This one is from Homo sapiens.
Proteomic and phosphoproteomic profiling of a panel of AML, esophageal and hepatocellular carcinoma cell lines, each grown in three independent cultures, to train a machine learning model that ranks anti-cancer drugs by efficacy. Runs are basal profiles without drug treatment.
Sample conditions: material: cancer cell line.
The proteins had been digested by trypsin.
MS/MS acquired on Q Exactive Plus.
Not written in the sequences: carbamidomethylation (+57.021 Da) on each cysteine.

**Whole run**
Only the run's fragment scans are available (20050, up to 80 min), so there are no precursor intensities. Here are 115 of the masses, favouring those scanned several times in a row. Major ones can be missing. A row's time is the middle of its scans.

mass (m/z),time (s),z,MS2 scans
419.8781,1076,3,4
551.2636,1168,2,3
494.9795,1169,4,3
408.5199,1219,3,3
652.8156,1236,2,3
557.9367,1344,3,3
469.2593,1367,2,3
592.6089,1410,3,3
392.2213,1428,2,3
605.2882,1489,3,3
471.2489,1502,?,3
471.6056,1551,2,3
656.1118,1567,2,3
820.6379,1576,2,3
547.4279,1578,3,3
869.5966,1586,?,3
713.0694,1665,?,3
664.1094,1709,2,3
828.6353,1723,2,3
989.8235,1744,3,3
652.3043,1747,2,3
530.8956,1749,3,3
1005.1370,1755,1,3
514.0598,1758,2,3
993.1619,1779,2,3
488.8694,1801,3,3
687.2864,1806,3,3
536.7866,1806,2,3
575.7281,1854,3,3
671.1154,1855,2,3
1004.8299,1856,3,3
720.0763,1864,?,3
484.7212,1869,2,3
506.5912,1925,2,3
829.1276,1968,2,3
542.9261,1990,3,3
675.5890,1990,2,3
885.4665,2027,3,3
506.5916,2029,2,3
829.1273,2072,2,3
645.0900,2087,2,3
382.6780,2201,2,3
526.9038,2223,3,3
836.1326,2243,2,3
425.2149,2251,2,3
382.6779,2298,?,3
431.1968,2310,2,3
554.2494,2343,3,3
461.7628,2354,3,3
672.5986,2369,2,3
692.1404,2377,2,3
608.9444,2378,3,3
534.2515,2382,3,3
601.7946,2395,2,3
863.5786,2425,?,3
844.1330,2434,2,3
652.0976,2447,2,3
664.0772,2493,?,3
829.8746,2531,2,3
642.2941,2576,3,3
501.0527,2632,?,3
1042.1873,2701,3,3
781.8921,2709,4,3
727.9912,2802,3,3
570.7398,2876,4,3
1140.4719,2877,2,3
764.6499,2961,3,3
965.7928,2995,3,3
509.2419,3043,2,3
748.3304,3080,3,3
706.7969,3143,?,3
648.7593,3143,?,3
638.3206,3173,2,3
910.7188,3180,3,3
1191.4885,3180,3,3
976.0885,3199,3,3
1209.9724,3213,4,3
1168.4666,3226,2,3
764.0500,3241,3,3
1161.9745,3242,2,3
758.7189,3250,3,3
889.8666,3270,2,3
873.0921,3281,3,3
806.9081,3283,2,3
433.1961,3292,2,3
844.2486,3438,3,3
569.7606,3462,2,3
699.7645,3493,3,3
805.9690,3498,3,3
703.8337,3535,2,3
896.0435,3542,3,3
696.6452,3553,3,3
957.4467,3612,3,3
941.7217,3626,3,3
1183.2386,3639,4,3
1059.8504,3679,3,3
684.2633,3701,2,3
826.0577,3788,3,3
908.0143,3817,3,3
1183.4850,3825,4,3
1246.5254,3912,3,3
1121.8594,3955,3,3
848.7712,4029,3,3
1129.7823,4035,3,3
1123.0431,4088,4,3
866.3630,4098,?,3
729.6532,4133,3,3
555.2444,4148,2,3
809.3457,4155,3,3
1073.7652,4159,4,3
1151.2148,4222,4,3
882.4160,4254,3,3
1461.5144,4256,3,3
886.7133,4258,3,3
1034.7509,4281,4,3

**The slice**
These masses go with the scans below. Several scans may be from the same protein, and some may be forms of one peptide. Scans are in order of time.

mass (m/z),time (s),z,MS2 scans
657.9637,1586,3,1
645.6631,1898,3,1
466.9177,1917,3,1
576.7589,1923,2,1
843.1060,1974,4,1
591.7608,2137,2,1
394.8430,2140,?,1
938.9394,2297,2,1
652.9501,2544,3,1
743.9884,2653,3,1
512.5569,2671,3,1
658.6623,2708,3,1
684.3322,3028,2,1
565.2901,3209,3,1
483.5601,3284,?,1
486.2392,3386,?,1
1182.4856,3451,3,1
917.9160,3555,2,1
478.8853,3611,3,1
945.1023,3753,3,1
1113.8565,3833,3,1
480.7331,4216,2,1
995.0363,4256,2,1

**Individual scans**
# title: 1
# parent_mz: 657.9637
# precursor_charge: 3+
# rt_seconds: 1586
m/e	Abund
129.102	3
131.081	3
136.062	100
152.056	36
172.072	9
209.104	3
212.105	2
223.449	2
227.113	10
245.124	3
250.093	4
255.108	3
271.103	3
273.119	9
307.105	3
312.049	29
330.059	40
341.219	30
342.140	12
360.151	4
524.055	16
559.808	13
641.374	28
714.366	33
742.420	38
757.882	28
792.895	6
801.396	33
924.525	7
Labelled peaks:
m/z 341.219: y3 +PPK
m/z 641.374: y6 +GSR
m/z 742.420: y7 +T
m/z 172.072: b3 +GGG
m/z 273.119: b4 +T
m/z 360.151: b5 +S
m/z 129.102: y1-H2O
m/z 924.525: y9-H3PO4
m/z 714.366: y15-H3PO4²⁺
m/z 757.882: y16-H3PO4²⁺
m/z 801.396: y17-H3PO4²⁺
m/z 255.108: b4-H2O
m/z 342.140: b5-H2O
m/z 245.124: a4
Candidates:
1) GGGTSSGGSSTNS(ph)LTGSRPPK (prob. 40%)
2) GGGTSSGGSS(ph)TNSLTGSRPPK (prob. 20%)
3) GGGTSSGGS(ph)STNSLTGSRPPK (prob. 15%)
4) GGGTSSGGSST(ph)NSLTGSRPPK (prob. 10%)
From: Early estrogen-induced gene 1 protein (EEIG1, Q5T9C2)

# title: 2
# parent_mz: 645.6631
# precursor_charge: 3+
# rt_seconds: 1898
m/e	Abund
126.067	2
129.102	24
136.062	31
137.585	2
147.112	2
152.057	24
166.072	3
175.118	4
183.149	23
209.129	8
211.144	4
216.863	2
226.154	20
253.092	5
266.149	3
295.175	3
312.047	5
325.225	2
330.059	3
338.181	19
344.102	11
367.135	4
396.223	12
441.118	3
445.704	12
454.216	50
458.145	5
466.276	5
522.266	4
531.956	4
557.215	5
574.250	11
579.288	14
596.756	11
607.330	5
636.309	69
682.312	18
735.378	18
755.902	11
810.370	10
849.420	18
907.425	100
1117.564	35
Labelled peaks:
m/z 175.118: y1 +R
m/z 338.181: y2 +Y
m/z 682.312: y5 +NTE
m/z 810.370: y6 +Q
m/z 907.425: y7 +P
m/z 454.216: y7²⁺
m/z 1117.564: y9 +PI
m/z 226.154: b2 +KP
m/z 445.704: y7-NH3²⁺
m/z 755.902: y13-H3PO4²⁺
m/z 209.129: b2-NH3
m/z 396.223: b4-H3PO4
m/z 183.149: int(PI-CO)
m/z 211.144: int(PI)
m/z 325.225: int(PVK)
Candidates:
1) KPTS(ph)PVKPIPQNTEYR (prob. 98%)
From: Adenomatous polyposis coli protein (APC, P25054)

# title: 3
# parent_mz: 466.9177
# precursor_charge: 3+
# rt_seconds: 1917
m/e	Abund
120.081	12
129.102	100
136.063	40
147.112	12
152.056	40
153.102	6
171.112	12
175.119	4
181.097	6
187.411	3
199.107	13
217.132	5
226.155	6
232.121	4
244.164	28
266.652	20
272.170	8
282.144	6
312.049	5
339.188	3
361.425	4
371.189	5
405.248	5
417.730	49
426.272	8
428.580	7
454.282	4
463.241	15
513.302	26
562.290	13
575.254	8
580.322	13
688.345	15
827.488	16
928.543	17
Labelled peaks:
m/z 147.112: y1 +K
m/z 244.164: y2 +P
m/z 463.241: y8²⁺
m/z 562.290: y10²⁺ +PT
m/z 129.102: y1-H2O
m/z 226.155: y2-H2O
m/z 426.272: y4-H3PO4
m/z 827.488: y8-H3PO4
m/z 928.543: y9-H3PO4
m/z 513.302: y10-H3PO4²⁺
m/z 120.081: immonium F
Candidates:
1) KFPTTATKIS(ph)PK (prob. 95%)
From: Protein phosphatase 1 regulatory subunit 12A (PPP1R12A, O14974)

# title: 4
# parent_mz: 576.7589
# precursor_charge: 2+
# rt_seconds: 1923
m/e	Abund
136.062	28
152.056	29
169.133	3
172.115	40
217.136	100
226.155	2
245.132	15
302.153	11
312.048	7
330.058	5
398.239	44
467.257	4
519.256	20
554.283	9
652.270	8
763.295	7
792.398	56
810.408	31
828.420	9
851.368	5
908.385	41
Labelled peaks:
m/z 398.239: y4
m/z 652.270: y6 +SS(ph)
m/z 851.368: y8 +AQ
m/z 908.385: y9 +G
m/z 245.132: b2 +MI
m/z 302.153: b3 +G
m/z 226.155: y2-H2O
m/z 467.257: y5-H3PO4
m/z 763.295: y7-NH3
m/z 810.408: y9-H3PO4
m/z 217.136: a2
Candidates:
1) MIGAQSS(ph)PGPK (prob. 80%)
2) MIGAQS(ph)SPGPK (prob. 5%)
From: Triple functional domain protein (TRIO, O75962)

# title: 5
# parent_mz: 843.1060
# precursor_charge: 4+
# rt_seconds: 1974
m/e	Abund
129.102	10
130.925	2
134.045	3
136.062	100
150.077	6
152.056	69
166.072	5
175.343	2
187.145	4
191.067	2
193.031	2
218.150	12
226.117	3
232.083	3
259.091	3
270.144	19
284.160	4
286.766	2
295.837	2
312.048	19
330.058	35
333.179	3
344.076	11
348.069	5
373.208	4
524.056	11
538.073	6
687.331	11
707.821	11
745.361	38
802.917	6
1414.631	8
Labelled peaks:
m/z 218.150: y2 +AK
m/z 333.179: y3 +D
m/z 687.331: y6 +PQE
m/z 1414.631: y12
m/z 707.821: y12²⁺
m/z 129.102: y1-H2O
m/z 270.144: b3-H2O
Candidates:
1) VSTLAGPSSDDENEEES(ph)KPEKEDEPQEDAK (prob. 15%)
2) VS(ph)TLAGPSSDDENEEESKPEKEDEPQEDAK (prob. 15%)
3) VSTLAGPS(ph)SDDENEEESKPEKEDEPQEDAK (prob. 10%)
4) VSTLAGPSS(ph)DDENEEESKPEKEDEPQEDAK (prob. 10%)
From: E3 ubiquitin-protein ligase HECTD1 (HECTD1, Q9ULT8), if the peptide is right

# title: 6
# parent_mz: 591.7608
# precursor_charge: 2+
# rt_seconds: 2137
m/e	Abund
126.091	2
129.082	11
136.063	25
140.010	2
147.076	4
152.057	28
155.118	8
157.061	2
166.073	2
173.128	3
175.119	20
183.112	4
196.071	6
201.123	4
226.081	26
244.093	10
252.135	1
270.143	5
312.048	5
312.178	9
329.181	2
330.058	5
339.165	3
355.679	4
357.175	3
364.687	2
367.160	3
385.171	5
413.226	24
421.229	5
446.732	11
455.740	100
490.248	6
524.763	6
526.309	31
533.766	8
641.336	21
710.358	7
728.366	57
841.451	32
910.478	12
Labelled peaks:
m/z 175.119: y1 +R
m/z 312.178: y2 +H
m/z 413.226: y3 +T
m/z 526.309: y4 +L
m/z 641.336: y5 +D
m/z 728.366: y6 +S
m/z 364.687: y6²⁺
m/z 841.451: y7 +L
m/z 421.229: y7²⁺
m/z 710.358: y6-H2O
m/z 355.679: y6-H2O²⁺
m/z 910.478: y8-H3PO4
m/z 455.740: y8-H3PO4²⁺
m/z 157.061: b2-H2O
m/z 244.093: b3-H3PO4
m/z 357.175: b4-H3PO4
m/z 147.076: a2
m/z 173.128: int(LS-CO)
m/z 183.112: int(LS-H2O)
m/z 201.123: int(LS)
Candidates:
1) SSS(ph)LSDLTHR (prob. 90%)
2) SS(ph)SLSDLTHR (prob. 5%)
From: Early estrogen-induced gene 1 protein (EEIG1, Q5T9C2)

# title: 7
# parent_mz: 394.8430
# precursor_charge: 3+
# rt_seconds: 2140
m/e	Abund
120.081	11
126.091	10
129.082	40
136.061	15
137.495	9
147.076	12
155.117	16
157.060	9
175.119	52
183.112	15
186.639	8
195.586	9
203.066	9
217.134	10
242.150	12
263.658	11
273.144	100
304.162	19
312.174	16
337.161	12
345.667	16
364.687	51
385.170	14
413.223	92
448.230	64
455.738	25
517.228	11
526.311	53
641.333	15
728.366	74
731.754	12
Same neutral mass as scan 6, at another charge and at about the same time. Recurring here: that scan's y1, y2, y3, y4, y5, y6 and y6²⁺.
Labelled peaks:
m/z 175.119: y1 +R
m/z 312.174: y2 +H
m/z 413.223: y3 +T
m/z 526.311: y4 +L
m/z 263.658: y4²⁺
m/z 641.333: y5 +D
m/z 728.366: y6 +S
m/z 364.687: y6²⁺
m/z 455.738: y8-H3PO4²⁺
m/z 157.060: b2-H2O
m/z 147.076: a2
m/z 203.066: int(SD)
Candidates:
1) SSS(ph)LSDLTHR (prob. 75%)
2) SS(ph)SLSDLTHR (prob. 15%)
3) S(ph)SSLSDLTHR (prob. 10%)
From: Early estrogen-induced gene 1 protein (EEIG1, Q5T9C2)

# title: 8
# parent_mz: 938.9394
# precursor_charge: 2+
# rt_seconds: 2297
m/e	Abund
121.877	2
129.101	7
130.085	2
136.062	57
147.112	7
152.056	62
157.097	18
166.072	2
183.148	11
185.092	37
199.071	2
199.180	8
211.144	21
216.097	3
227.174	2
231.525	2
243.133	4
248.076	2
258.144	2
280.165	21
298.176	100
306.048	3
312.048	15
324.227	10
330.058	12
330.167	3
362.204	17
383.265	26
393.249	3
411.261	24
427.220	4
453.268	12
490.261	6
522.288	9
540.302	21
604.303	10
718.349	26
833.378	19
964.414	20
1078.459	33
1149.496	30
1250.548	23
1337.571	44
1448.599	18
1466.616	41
Labelled peaks:
m/z 147.112: y1 +K
m/z 362.204: y3 +SQ
m/z 490.261: y4 +Q
m/z 604.303: y5 +N
m/z 718.349: y6 +N
m/z 833.378: y7 +D
m/z 964.414: y8 +M
m/z 1078.459: y9 +N
m/z 1149.496: y10 +A
m/z 1250.548: y11 +T
m/z 1337.571: y12 +S
m/z 1466.616: y13 +E
m/z 185.092: b2 +SP
m/z 298.176: b3 +L
m/z 411.261: b4 +I
m/z 540.302: b5 +E
m/z 129.101: y1-H2O
m/z 130.085: y1-NH3
m/z 258.144: y2-NH3
m/z 1448.599: y13-H2O
m/z 280.165: b3-H2O
m/z 393.249: b4-H2O
m/z 522.288: b5-H2O
m/z 157.097: a2
m/z 383.265: a4
m/z 183.148: int(PL-CO)
m/z 199.180: int(LI-CO)
m/z 211.144: int(PL)
m/z 216.097: int(QS)
m/z 227.174: int(LI)
m/z 243.133: int(IE)
m/z 324.227: int(PLI)
m/z 330.167: int(IES)
m/z 453.268: int(PLIE)
Candidates:
1) SPLIESTANMDNNQSQK (prob. 99%)
From: Protein phosphatase 1 regulatory subunit 12A (PPP1R12A, O14974)

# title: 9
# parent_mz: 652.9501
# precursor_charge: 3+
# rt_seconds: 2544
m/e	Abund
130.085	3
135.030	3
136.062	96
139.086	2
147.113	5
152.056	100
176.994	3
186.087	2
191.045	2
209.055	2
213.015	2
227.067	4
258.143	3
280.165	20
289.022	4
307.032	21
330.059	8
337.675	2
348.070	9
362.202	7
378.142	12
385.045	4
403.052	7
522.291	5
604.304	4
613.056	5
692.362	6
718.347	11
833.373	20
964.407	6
Compared with scan 8, this peptide measures about 79.96 Da heavier. Shared peaks include scan 8's y1, y3, y5, y6, y7 and y8. Moved by the same mass: that scan's b3 to 378.142.
Labelled peaks:
m/z 147.113: y1 +K
m/z 362.202: y3 +SQ
m/z 604.304: y5 +NQ
m/z 718.347: y6 +N
m/z 833.373: y7 +D
m/z 964.407: y8 +M
m/z 378.142: b3 +S(ph)PL
m/z 130.085: y1-NH3
m/z 258.143: y2-NH3
m/z 280.165: b3-H3PO4
m/z 522.291: b5-H3PO4
Candidates:
1) S(ph)PLIESTANMDNNQSQK (prob. 99%)
From: Protein phosphatase 1 regulatory subunit 12A (PPP1R12A, O14974)

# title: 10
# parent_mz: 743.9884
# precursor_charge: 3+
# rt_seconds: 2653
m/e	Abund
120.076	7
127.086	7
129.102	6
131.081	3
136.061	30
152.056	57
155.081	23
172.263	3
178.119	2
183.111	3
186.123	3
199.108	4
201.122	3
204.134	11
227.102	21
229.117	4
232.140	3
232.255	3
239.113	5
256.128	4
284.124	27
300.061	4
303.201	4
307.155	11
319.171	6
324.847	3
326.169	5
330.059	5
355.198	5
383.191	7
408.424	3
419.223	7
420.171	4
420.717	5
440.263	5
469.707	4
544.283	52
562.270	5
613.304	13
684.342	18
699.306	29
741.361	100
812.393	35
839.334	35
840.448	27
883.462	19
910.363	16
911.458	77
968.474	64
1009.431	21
Labelled peaks:
m/z 232.140: y2 +GR
m/z 319.171: y3 +S
m/z 544.283: y5 +PQ
m/z 839.334: y8 +GAS(ph)
m/z 420.171: y8²⁺
m/z 469.707: y9²⁺ +V
m/z 910.363: b8
m/z 1009.431: b9 +V
m/z 613.304: y6-H3PO4
m/z 307.155: y6-H3PO4²⁺
m/z 684.342: y7-H3PO4
m/z 741.361: y8-H3PO4
m/z 420.717: y9-H3PO4²⁺
m/z 699.306: b7-H3PO4
m/z 812.393: b8-H3PO4
m/z 911.458: b9-H3PO4
m/z 968.474: b10-H3PO4
m/z 127.086: int(GP-CO)
m/z 155.081: int(GP)
m/z 199.108: int(PE-CO)
m/z 201.122: int(DL-CO)
m/z 227.102: int(PE)
m/z 229.117: int(DL)
m/z 284.124: int(GPE)
m/z 326.169: int(PEV)
m/z 383.191: int(VGPE)
Candidates:
1) S(ph)AASREDLVGPEVGAS(ph)PQSGR (prob. 70%)
2) SAAS(ph)REDLVGPEVGAS(ph)PQSGR (prob. 25%)
From: Ras-specific guanine nucleotide-releasing factor RalGPS2 (RALGPS2, Q86X27)

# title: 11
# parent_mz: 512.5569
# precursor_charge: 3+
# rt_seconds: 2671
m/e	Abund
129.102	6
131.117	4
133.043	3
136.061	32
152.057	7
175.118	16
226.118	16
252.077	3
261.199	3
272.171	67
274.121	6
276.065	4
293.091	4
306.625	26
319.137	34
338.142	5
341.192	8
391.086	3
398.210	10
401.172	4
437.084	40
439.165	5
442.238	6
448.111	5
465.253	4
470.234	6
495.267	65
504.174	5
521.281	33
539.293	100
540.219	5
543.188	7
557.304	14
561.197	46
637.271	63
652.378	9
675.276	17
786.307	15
Labelled peaks:
m/z 175.118: y1 +R
m/z 272.171: y2 +P
m/z 439.165: y3 +S(ph)
m/z 540.219: y4 +T
m/z 637.271: y5 +P
m/z 319.137: y5²⁺
m/z 274.121: b2 +LC
m/z 504.174: b4 +DD
m/z 561.197: b5 +G
m/z 786.307: b7 +PQ
m/z 341.192: y3-H3PO4
m/z 442.238: y4-H3PO4
m/z 539.293: y5-H3PO4
m/z 652.378: y6-H3PO4
m/z 543.188: b5-H2O
m/z 226.118: int(PQ)
m/z 276.065: int(CD)
m/z 448.111: int(CDDG)
m/z 133.043: immonium C(cam)
Candidates:
1) LCDDGPQLPTS(ph)PR (prob. 99%)
From: Vinexin (SORBS3, O60504)

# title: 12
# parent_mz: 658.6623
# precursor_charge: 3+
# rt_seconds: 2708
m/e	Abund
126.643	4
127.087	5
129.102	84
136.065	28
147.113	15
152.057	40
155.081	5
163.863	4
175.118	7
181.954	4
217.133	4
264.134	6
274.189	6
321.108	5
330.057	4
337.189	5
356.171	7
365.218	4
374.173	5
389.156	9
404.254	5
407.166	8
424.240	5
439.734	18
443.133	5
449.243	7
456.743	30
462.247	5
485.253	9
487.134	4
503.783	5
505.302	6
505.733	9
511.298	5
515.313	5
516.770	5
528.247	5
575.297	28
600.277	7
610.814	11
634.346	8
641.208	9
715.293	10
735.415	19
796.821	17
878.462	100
Labelled peaks:
m/z 147.113: y1 +K
m/z 404.254: y4 +ASV
m/z 505.302: y5 +T
m/z 634.346: y6 +E
m/z 878.462: y8 +PF
m/z 439.734: y8²⁺
m/z 503.783: y9²⁺ +K
m/z 735.415: y14²⁺
m/z 129.102: y1-H2O
m/z 407.166: b4-H3PO4
m/z 487.134: b4-H2O
m/z 641.208: b6-H2O
m/z 321.108: b6-H2O²⁺
m/z 365.218: int(PGPL)
m/z 374.173: int(PFE)
Candidates:
1) EAHS(ph)PGPLVKPFETASVK (prob. 90%)
From: Homeobox protein MSX-2 (MSX2, P35548)

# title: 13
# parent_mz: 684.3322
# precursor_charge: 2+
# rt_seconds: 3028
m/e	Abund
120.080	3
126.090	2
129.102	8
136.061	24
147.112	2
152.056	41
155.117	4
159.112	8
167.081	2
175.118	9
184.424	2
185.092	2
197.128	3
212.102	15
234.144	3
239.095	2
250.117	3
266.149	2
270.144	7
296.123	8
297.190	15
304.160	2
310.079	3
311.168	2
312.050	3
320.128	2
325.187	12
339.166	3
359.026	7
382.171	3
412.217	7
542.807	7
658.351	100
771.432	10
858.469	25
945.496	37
Labelled peaks:
m/z 175.118: y1 +R
m/z 304.160: y2 +E
m/z 658.351: y6
m/z 771.432: y7 +I
m/z 858.469: y8 +S
m/z 945.496: y9 +S
m/z 310.079: b3 +AAS(ph)
m/z 212.102: b3-H3PO4
m/z 325.187: b4-H3PO4
m/z 412.217: b5-H3PO4
m/z 167.081: int(PS-H2O)
m/z 185.092: int(PS)
Candidates:
1) AAS(ph)LSSIPSGIER (prob. 99%)
From: Isoform 8 of Dystonin (DST, Q03001-13)

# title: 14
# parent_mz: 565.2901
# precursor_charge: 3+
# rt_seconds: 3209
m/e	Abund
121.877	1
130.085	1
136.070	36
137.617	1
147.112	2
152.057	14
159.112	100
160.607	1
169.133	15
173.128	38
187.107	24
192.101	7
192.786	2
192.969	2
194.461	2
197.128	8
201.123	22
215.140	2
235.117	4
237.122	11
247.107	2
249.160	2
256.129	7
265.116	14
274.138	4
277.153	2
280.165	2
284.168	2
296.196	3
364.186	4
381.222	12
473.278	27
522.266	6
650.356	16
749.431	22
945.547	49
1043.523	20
Labelled peaks:
m/z 147.112: y1 +K
m/z 284.168: y2 +H
m/z 381.222: y3 +P
m/z 1043.523: y9
m/z 522.266: y9²⁺
m/z 187.107: b2 +SV
m/z 274.138: b3 +S
m/z 130.085: y1-NH3
m/z 650.356: y6-H3PO4
m/z 749.431: y7-H3PO4
m/z 945.547: y9-H3PO4
m/z 473.278: y9-H3PO4²⁺
m/z 256.129: b3-H2O
m/z 159.112: a2
m/z 169.133: int(PV-CO)
m/z 173.128: int(SI-CO)
m/z 197.128: int(PV)
m/z 201.123: int(SI)
m/z 235.117: int(PH)
m/z 237.122: int(YT-CO)
m/z 247.107: int(YT-H2O)
m/z 249.160: int(IY-CO)
m/z 265.116: int(YT)
m/z 277.153: int(IY)
m/z 296.196: int(PVV)
m/z 364.186: int(SIY)
Candidates:
1) SVSIYTPVVSLS(ph)PHK (prob. 80%)
2) SVSIYTPVVS(ph)LSPHK (prob. 15%)
From: Protein Spindly (SPDL1, Q96EA4)

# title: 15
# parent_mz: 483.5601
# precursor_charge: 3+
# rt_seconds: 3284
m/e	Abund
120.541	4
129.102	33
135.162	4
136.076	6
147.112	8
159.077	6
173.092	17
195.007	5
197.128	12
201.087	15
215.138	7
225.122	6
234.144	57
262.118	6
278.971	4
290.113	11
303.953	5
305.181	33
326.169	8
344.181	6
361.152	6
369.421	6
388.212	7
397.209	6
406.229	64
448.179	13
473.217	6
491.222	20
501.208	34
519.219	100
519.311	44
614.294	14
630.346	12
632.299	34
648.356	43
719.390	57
Labelled peaks:
m/z 147.112: y1 +K
m/z 234.144: y2 +S
m/z 305.181: y3 +A
m/z 406.229: y4 +T
m/z 519.311: y5 +I
m/z 648.356: y6 +E
m/z 719.390: y7 +A
m/z 159.077: b2 +TG
m/z 129.102: y1-H2O
m/z 388.212: y4-H2O
m/z 630.346: y6-H2O
m/z 448.179: b5-H3PO4
m/z 519.219: b6-H3PO4
m/z 632.299: b7-H3PO4
m/z 173.092: int(TA)
m/z 197.128: int(IT-H2O)
m/z 201.087: int(AE)
m/z 215.138: int(IT)
m/z 326.169: int(EIT-H2O)
m/z 344.181: int(EIT)
m/z 136.076: immonium Y
Candidates:
1) TGS(ph)YGALAEITASK (prob. 80%)
2) T(ph)GSYGALAEITASK (prob. 20%)
From: Protein phosphatase 1 regulatory subunit 12A (PPP1R12A, O14974)

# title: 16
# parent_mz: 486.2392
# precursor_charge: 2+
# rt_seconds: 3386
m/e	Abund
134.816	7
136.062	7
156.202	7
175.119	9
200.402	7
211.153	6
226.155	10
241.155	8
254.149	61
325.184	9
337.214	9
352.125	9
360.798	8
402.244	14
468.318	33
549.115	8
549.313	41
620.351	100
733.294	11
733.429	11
Labelled peaks:
m/z 175.119: y1 +R
m/z 402.244: y3 +LN
m/z 549.313: y4 +F
m/z 620.351: y5 +A
m/z 733.429: y6 +L
m/z 352.125: b3 +S(ph)AL
m/z 254.149: b3-H3PO4
m/z 325.184: b4-H3PO4
Candidates:
1) S(ph)ALAFLNR (prob. 99%)
From: Rac GTPase-activating protein 1 (RACGAP1, Q9H0H5)

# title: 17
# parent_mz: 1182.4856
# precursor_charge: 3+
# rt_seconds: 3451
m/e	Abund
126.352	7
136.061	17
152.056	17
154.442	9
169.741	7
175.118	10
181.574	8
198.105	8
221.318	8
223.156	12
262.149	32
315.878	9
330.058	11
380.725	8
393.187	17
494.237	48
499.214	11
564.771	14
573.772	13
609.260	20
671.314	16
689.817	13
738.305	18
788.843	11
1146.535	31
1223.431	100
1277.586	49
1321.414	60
Labelled peaks:
m/z 175.118: y1 +R
m/z 262.149: y2 +S
m/z 393.187: y3 +M
m/z 494.237: y4 +T
m/z 609.260: y5 +D
m/z 738.305: y6 +E
m/z 1321.414: y11
m/z 671.314: b6
m/z 1146.535: b11
m/z 573.772: b11²⁺
m/z 1277.586: b12 +M
m/z 689.817: b13²⁺ +T
m/z 1223.431: y11-H3PO4
m/z 564.771: b11-H2O²⁺
m/z 788.843: b15-H2O²⁺
m/z 223.156: a2
Candidates:
1) HLAGYESSSTLMTSELESTSLGDS(ph)DEEDTMSR (prob. 90%)
From: Segment polarity protein dishevelled homolog DVL-2 (DVL2, O14641)

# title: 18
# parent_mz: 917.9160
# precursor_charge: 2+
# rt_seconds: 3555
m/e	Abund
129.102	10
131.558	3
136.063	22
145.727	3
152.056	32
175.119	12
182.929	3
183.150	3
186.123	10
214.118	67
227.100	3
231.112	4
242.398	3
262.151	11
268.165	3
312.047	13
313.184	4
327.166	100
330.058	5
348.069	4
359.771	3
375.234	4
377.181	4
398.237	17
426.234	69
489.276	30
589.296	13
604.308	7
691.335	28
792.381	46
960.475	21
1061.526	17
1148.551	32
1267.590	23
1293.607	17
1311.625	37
Labelled peaks:
m/z 175.119: y1 +R
m/z 262.151: y2 +S
m/z 375.234: y3 +L
m/z 489.276: y4 +N
m/z 604.308: y5 +D
m/z 691.335: y6 +S
m/z 792.381: y7 +T
m/z 327.166: b3 +(ac)-AVN
m/z 426.234: b4 +V
m/z 589.296: b5 +Y
m/z 960.475: y9-H3PO4
m/z 1061.526: y10-H3PO4
m/z 1148.551: y11-H3PO4
m/z 1311.625: y12-H3PO4
m/z 398.237: a4
m/z 186.123: int(VN-CO)
m/z 214.118: int(VN)
m/z 313.184: int(VNV)
m/z 377.181: int(NVY)
Candidates:
1) (ac)-AVNVYSTS(ph)VTSDNLSR (prob. 95%)
From: Microtubule-associated protein RP/EB family member 1 (MAPRE1, Q15691)

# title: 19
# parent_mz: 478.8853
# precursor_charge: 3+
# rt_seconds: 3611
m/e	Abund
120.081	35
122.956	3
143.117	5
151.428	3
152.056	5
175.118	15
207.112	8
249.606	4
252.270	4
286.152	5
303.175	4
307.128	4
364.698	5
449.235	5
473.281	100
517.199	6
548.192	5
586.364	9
Labelled peaks:
m/z 175.118: y1 +R
m/z 303.175: y2 +Q
m/z 473.281: y4 +GI
m/z 586.364: y5 +I
m/z 286.152: y2-NH3
m/z 120.081: immonium F
Candidates:
1) S(ph)FSADNFIGIQR (prob. 50%)
2) SFS(ph)ADNFIGIQR (prob. 40%)
From: Cyclin-Y-like protein 1 (CCNYL1, Q8N7R7)

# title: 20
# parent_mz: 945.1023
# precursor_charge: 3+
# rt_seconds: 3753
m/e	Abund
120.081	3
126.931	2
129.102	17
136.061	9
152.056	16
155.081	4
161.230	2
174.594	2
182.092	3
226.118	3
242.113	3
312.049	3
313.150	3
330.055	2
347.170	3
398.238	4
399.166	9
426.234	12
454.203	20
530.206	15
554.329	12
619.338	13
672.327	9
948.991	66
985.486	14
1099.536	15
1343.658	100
Labelled peaks:
m/z 619.338: y5
m/z 985.486: y9
m/z 1099.536: y11 +GG
m/z 1343.658: y13 +PF
m/z 672.327: y13²⁺
m/z 948.991: y19²⁺
m/z 347.170: b3 +QAF
m/z 182.092: b2-H2O
m/z 155.081: int(PG)
m/z 242.113: int(PGS)
m/z 313.150: int(PGSA)
m/z 426.234: int(PGSAL)
m/z 554.329: int(PGSALK)
m/z 120.081: immonium F
Candidates:
1) QAFS(ph)MYEPGSALKPFGGPPGDELTTR (prob. 40%)
2) QAFSMY(ph)EPGSALKPFGGPPGDELTTR (prob. 20%)
From: ARF GTPase-activating protein GIT1 (GIT1, Q9Y2X7), if the peptide is right

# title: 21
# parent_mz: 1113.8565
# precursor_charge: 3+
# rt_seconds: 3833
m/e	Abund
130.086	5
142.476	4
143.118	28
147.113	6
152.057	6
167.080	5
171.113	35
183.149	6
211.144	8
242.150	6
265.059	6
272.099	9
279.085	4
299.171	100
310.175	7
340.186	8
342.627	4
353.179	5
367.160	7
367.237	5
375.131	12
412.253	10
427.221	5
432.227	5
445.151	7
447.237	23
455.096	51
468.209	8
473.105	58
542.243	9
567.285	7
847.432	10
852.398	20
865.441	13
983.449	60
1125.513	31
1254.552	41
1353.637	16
Labelled peaks:
m/z 147.113: y1 +K
m/z 310.175: y2 +Y
m/z 447.237: y3 +H
m/z 852.398: y6 +NYQ
m/z 1125.513: y8 +CL
m/z 1254.552: y9 +E
m/z 1353.637: y10 +V
m/z 983.449: y16²⁺
m/z 171.113: b2 +GL
m/z 299.171: b3 +Q
m/z 412.253: b4 +L
m/z 130.086: y1-NH3
m/z 143.118: a2
m/z 183.149: int(LP-CO)
m/z 211.144: int(LP)
m/z 242.150: int(LQ)
m/z 265.059: int(PS(ph))
m/z 340.186: int(PLE)
m/z 427.221: int(PLES)
m/z 542.243: int(PLESD)
Candidates:
1) GLQLPS(ph)PTATSQLPLESDAVECLNYQHYK (prob. 65%)
2) GLQLPSPTATS(ph)QLPLESDAVECLNYQHYK (prob. 10%)
3) GLQLPSPT(ph)ATSQLPLESDAVECLNYQHYK (prob. 5%)
4) GLQLPSPTAT(ph)SQLPLESDAVECLNYQHYK (prob. 5%)
From: Heterogeneous nuclear ribonucleoprotein K (HNRNPK, P61978)

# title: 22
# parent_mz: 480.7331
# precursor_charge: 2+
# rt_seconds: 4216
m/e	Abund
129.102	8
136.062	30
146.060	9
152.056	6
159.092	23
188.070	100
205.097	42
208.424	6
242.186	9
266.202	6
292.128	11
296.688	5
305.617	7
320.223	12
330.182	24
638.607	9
Labelled peaks:
m/z 205.097: y1 +W
m/z 292.128: y2 +S
m/z 242.186: b2 +KL
m/z 159.092: immonium W
Candidates:
1) KLS(ph)FLSW (prob. 85%)
2) KLSFLS(ph)W (prob. 10%)
From: Putative rhophilin-2-like protein RHPN2P1 (RHPN2P1, A8MT19) (or a close relative)

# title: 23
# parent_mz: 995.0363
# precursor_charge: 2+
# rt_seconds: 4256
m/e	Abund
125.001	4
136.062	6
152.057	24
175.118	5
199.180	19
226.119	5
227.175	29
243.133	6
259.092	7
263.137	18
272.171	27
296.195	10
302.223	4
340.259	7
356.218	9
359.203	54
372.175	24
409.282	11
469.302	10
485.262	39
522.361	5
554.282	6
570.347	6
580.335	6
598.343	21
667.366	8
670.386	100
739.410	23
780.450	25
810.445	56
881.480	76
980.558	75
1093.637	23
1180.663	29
Labelled peaks:
m/z 175.118: y1 +R
m/z 272.171: y2 +P
m/z 359.203: y3 +S
m/z 670.386: y6 +PTL
m/z 227.175: b2 +II
m/z 340.259: b3 +I
m/z 469.302: b4 +E
m/z 598.343: b5 +E
m/z 739.410: y7-H3PO4
m/z 810.445: y8-H3PO4
m/z 881.480: y9-H3PO4
m/z 980.558: y10-H3PO4
m/z 1093.637: y11-H3PO4
m/z 1180.663: y12-H3PO4
m/z 580.335: b5-H2O
m/z 780.450: b7-H2O
m/z 199.180: a2
m/z 570.347: a5
m/z 243.133: int(IE)
m/z 259.092: int(EE)
m/z 356.218: int(IIE)
m/z 372.175: int(IEE)
m/z 485.262: int(IIEE)
Candidates:
1) IIIEELSLVAAS(ph)PTLSPR (prob. 99%)
From: Serine/threonine-protein kinase N2 (PKN2, Q16513)

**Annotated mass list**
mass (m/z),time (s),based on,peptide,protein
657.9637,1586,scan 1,GGGTSSGGSSTNS(ph)LTGSRPPK (site uncertain),EEIG1
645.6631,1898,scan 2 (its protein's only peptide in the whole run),KPTS(ph)PVKPIPQNTEYR,APC (rests on one peptide)
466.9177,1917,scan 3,KFPTTATKIS(ph)PK,PPP1R12A
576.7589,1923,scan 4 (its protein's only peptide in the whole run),MIGAQSS(ph)PGPK (site uncertain),TRIO (rests on one peptide)
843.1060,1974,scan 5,VSTLAGPSSDDENEEES(ph)KPEKEDEPQEDAK (only a guess),"HECTD1, if the peptide is right"
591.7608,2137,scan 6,SSS(ph)LSDLTHR (site uncertain),EEIG1
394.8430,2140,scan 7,SSS(ph)LSDLTHR (site uncertain),EEIG1
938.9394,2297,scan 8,SPLIESTANMDNNQSQK,PPP1R12A
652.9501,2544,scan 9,S(ph)PLIESTANMDNNQSQK,PPP1R12A
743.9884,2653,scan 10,S(ph)AASREDLVGPEVGAS(ph)PQSGR (site uncertain),RALGPS2
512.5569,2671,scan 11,LCDDGPQLPTS(ph)PR,SORBS3
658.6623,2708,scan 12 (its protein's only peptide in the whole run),EAHS(ph)PGPLVKPFETASVK,MSX2 (rests on one peptide)
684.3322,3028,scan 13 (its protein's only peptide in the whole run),AAS(ph)LSSIPSGIER,DST (rests on one peptide)
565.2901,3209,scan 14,SVSIYTPVVSLS(ph)PHK (site uncertain),SPDL1
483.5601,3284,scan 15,TGS(ph)YGALAEITASK (site uncertain),PPP1R12A
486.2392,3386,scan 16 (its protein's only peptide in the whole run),S(ph)ALAFLNR,RACGAP1 (rests on one peptide)
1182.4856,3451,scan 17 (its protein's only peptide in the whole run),HLAGYESSSTLMTSELESTSLGDS(ph)DEEDTMSR,DVL2 (rests on one peptide)
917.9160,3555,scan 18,(ac)-AVNVYSTS(ph)VTSDNLSR,MAPRE1
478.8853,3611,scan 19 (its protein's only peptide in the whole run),S(ph)FSADNFIGIQR (site uncertain),CCNYL1 (rests on one peptide)
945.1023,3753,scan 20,QAFS(ph)MYEPGSALKPFGGPPGDELTTR (only a guess),"GIT1, if the peptide is right"
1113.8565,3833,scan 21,GLQLPS(ph)PTATSQLPLESDAVECLNYQHYK (site uncertain),HNRNPK
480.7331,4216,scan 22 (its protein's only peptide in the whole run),KLS(ph)FLSW (site uncertain),RHPN2P1 (or a close relative) (rests on one peptide)
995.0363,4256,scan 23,IIIEELSLVAAS(ph)PTLSPR,PKN2

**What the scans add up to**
- Scans 1, 6 and 7: 2 peptides of Early estrogen-induced gene 1 protein (EEIG1, Q5T9C2). These scans cover residues 177-197 and 249-258 of its 384 residues.
- Scans 3, 8, 9 and 15: 3 peptides of Protein phosphatase 1 regulatory subunit 12A (PPP1R12A, O14974). These scans cover residues 299-315, 413-424 and 443-456 of its 1030 residues.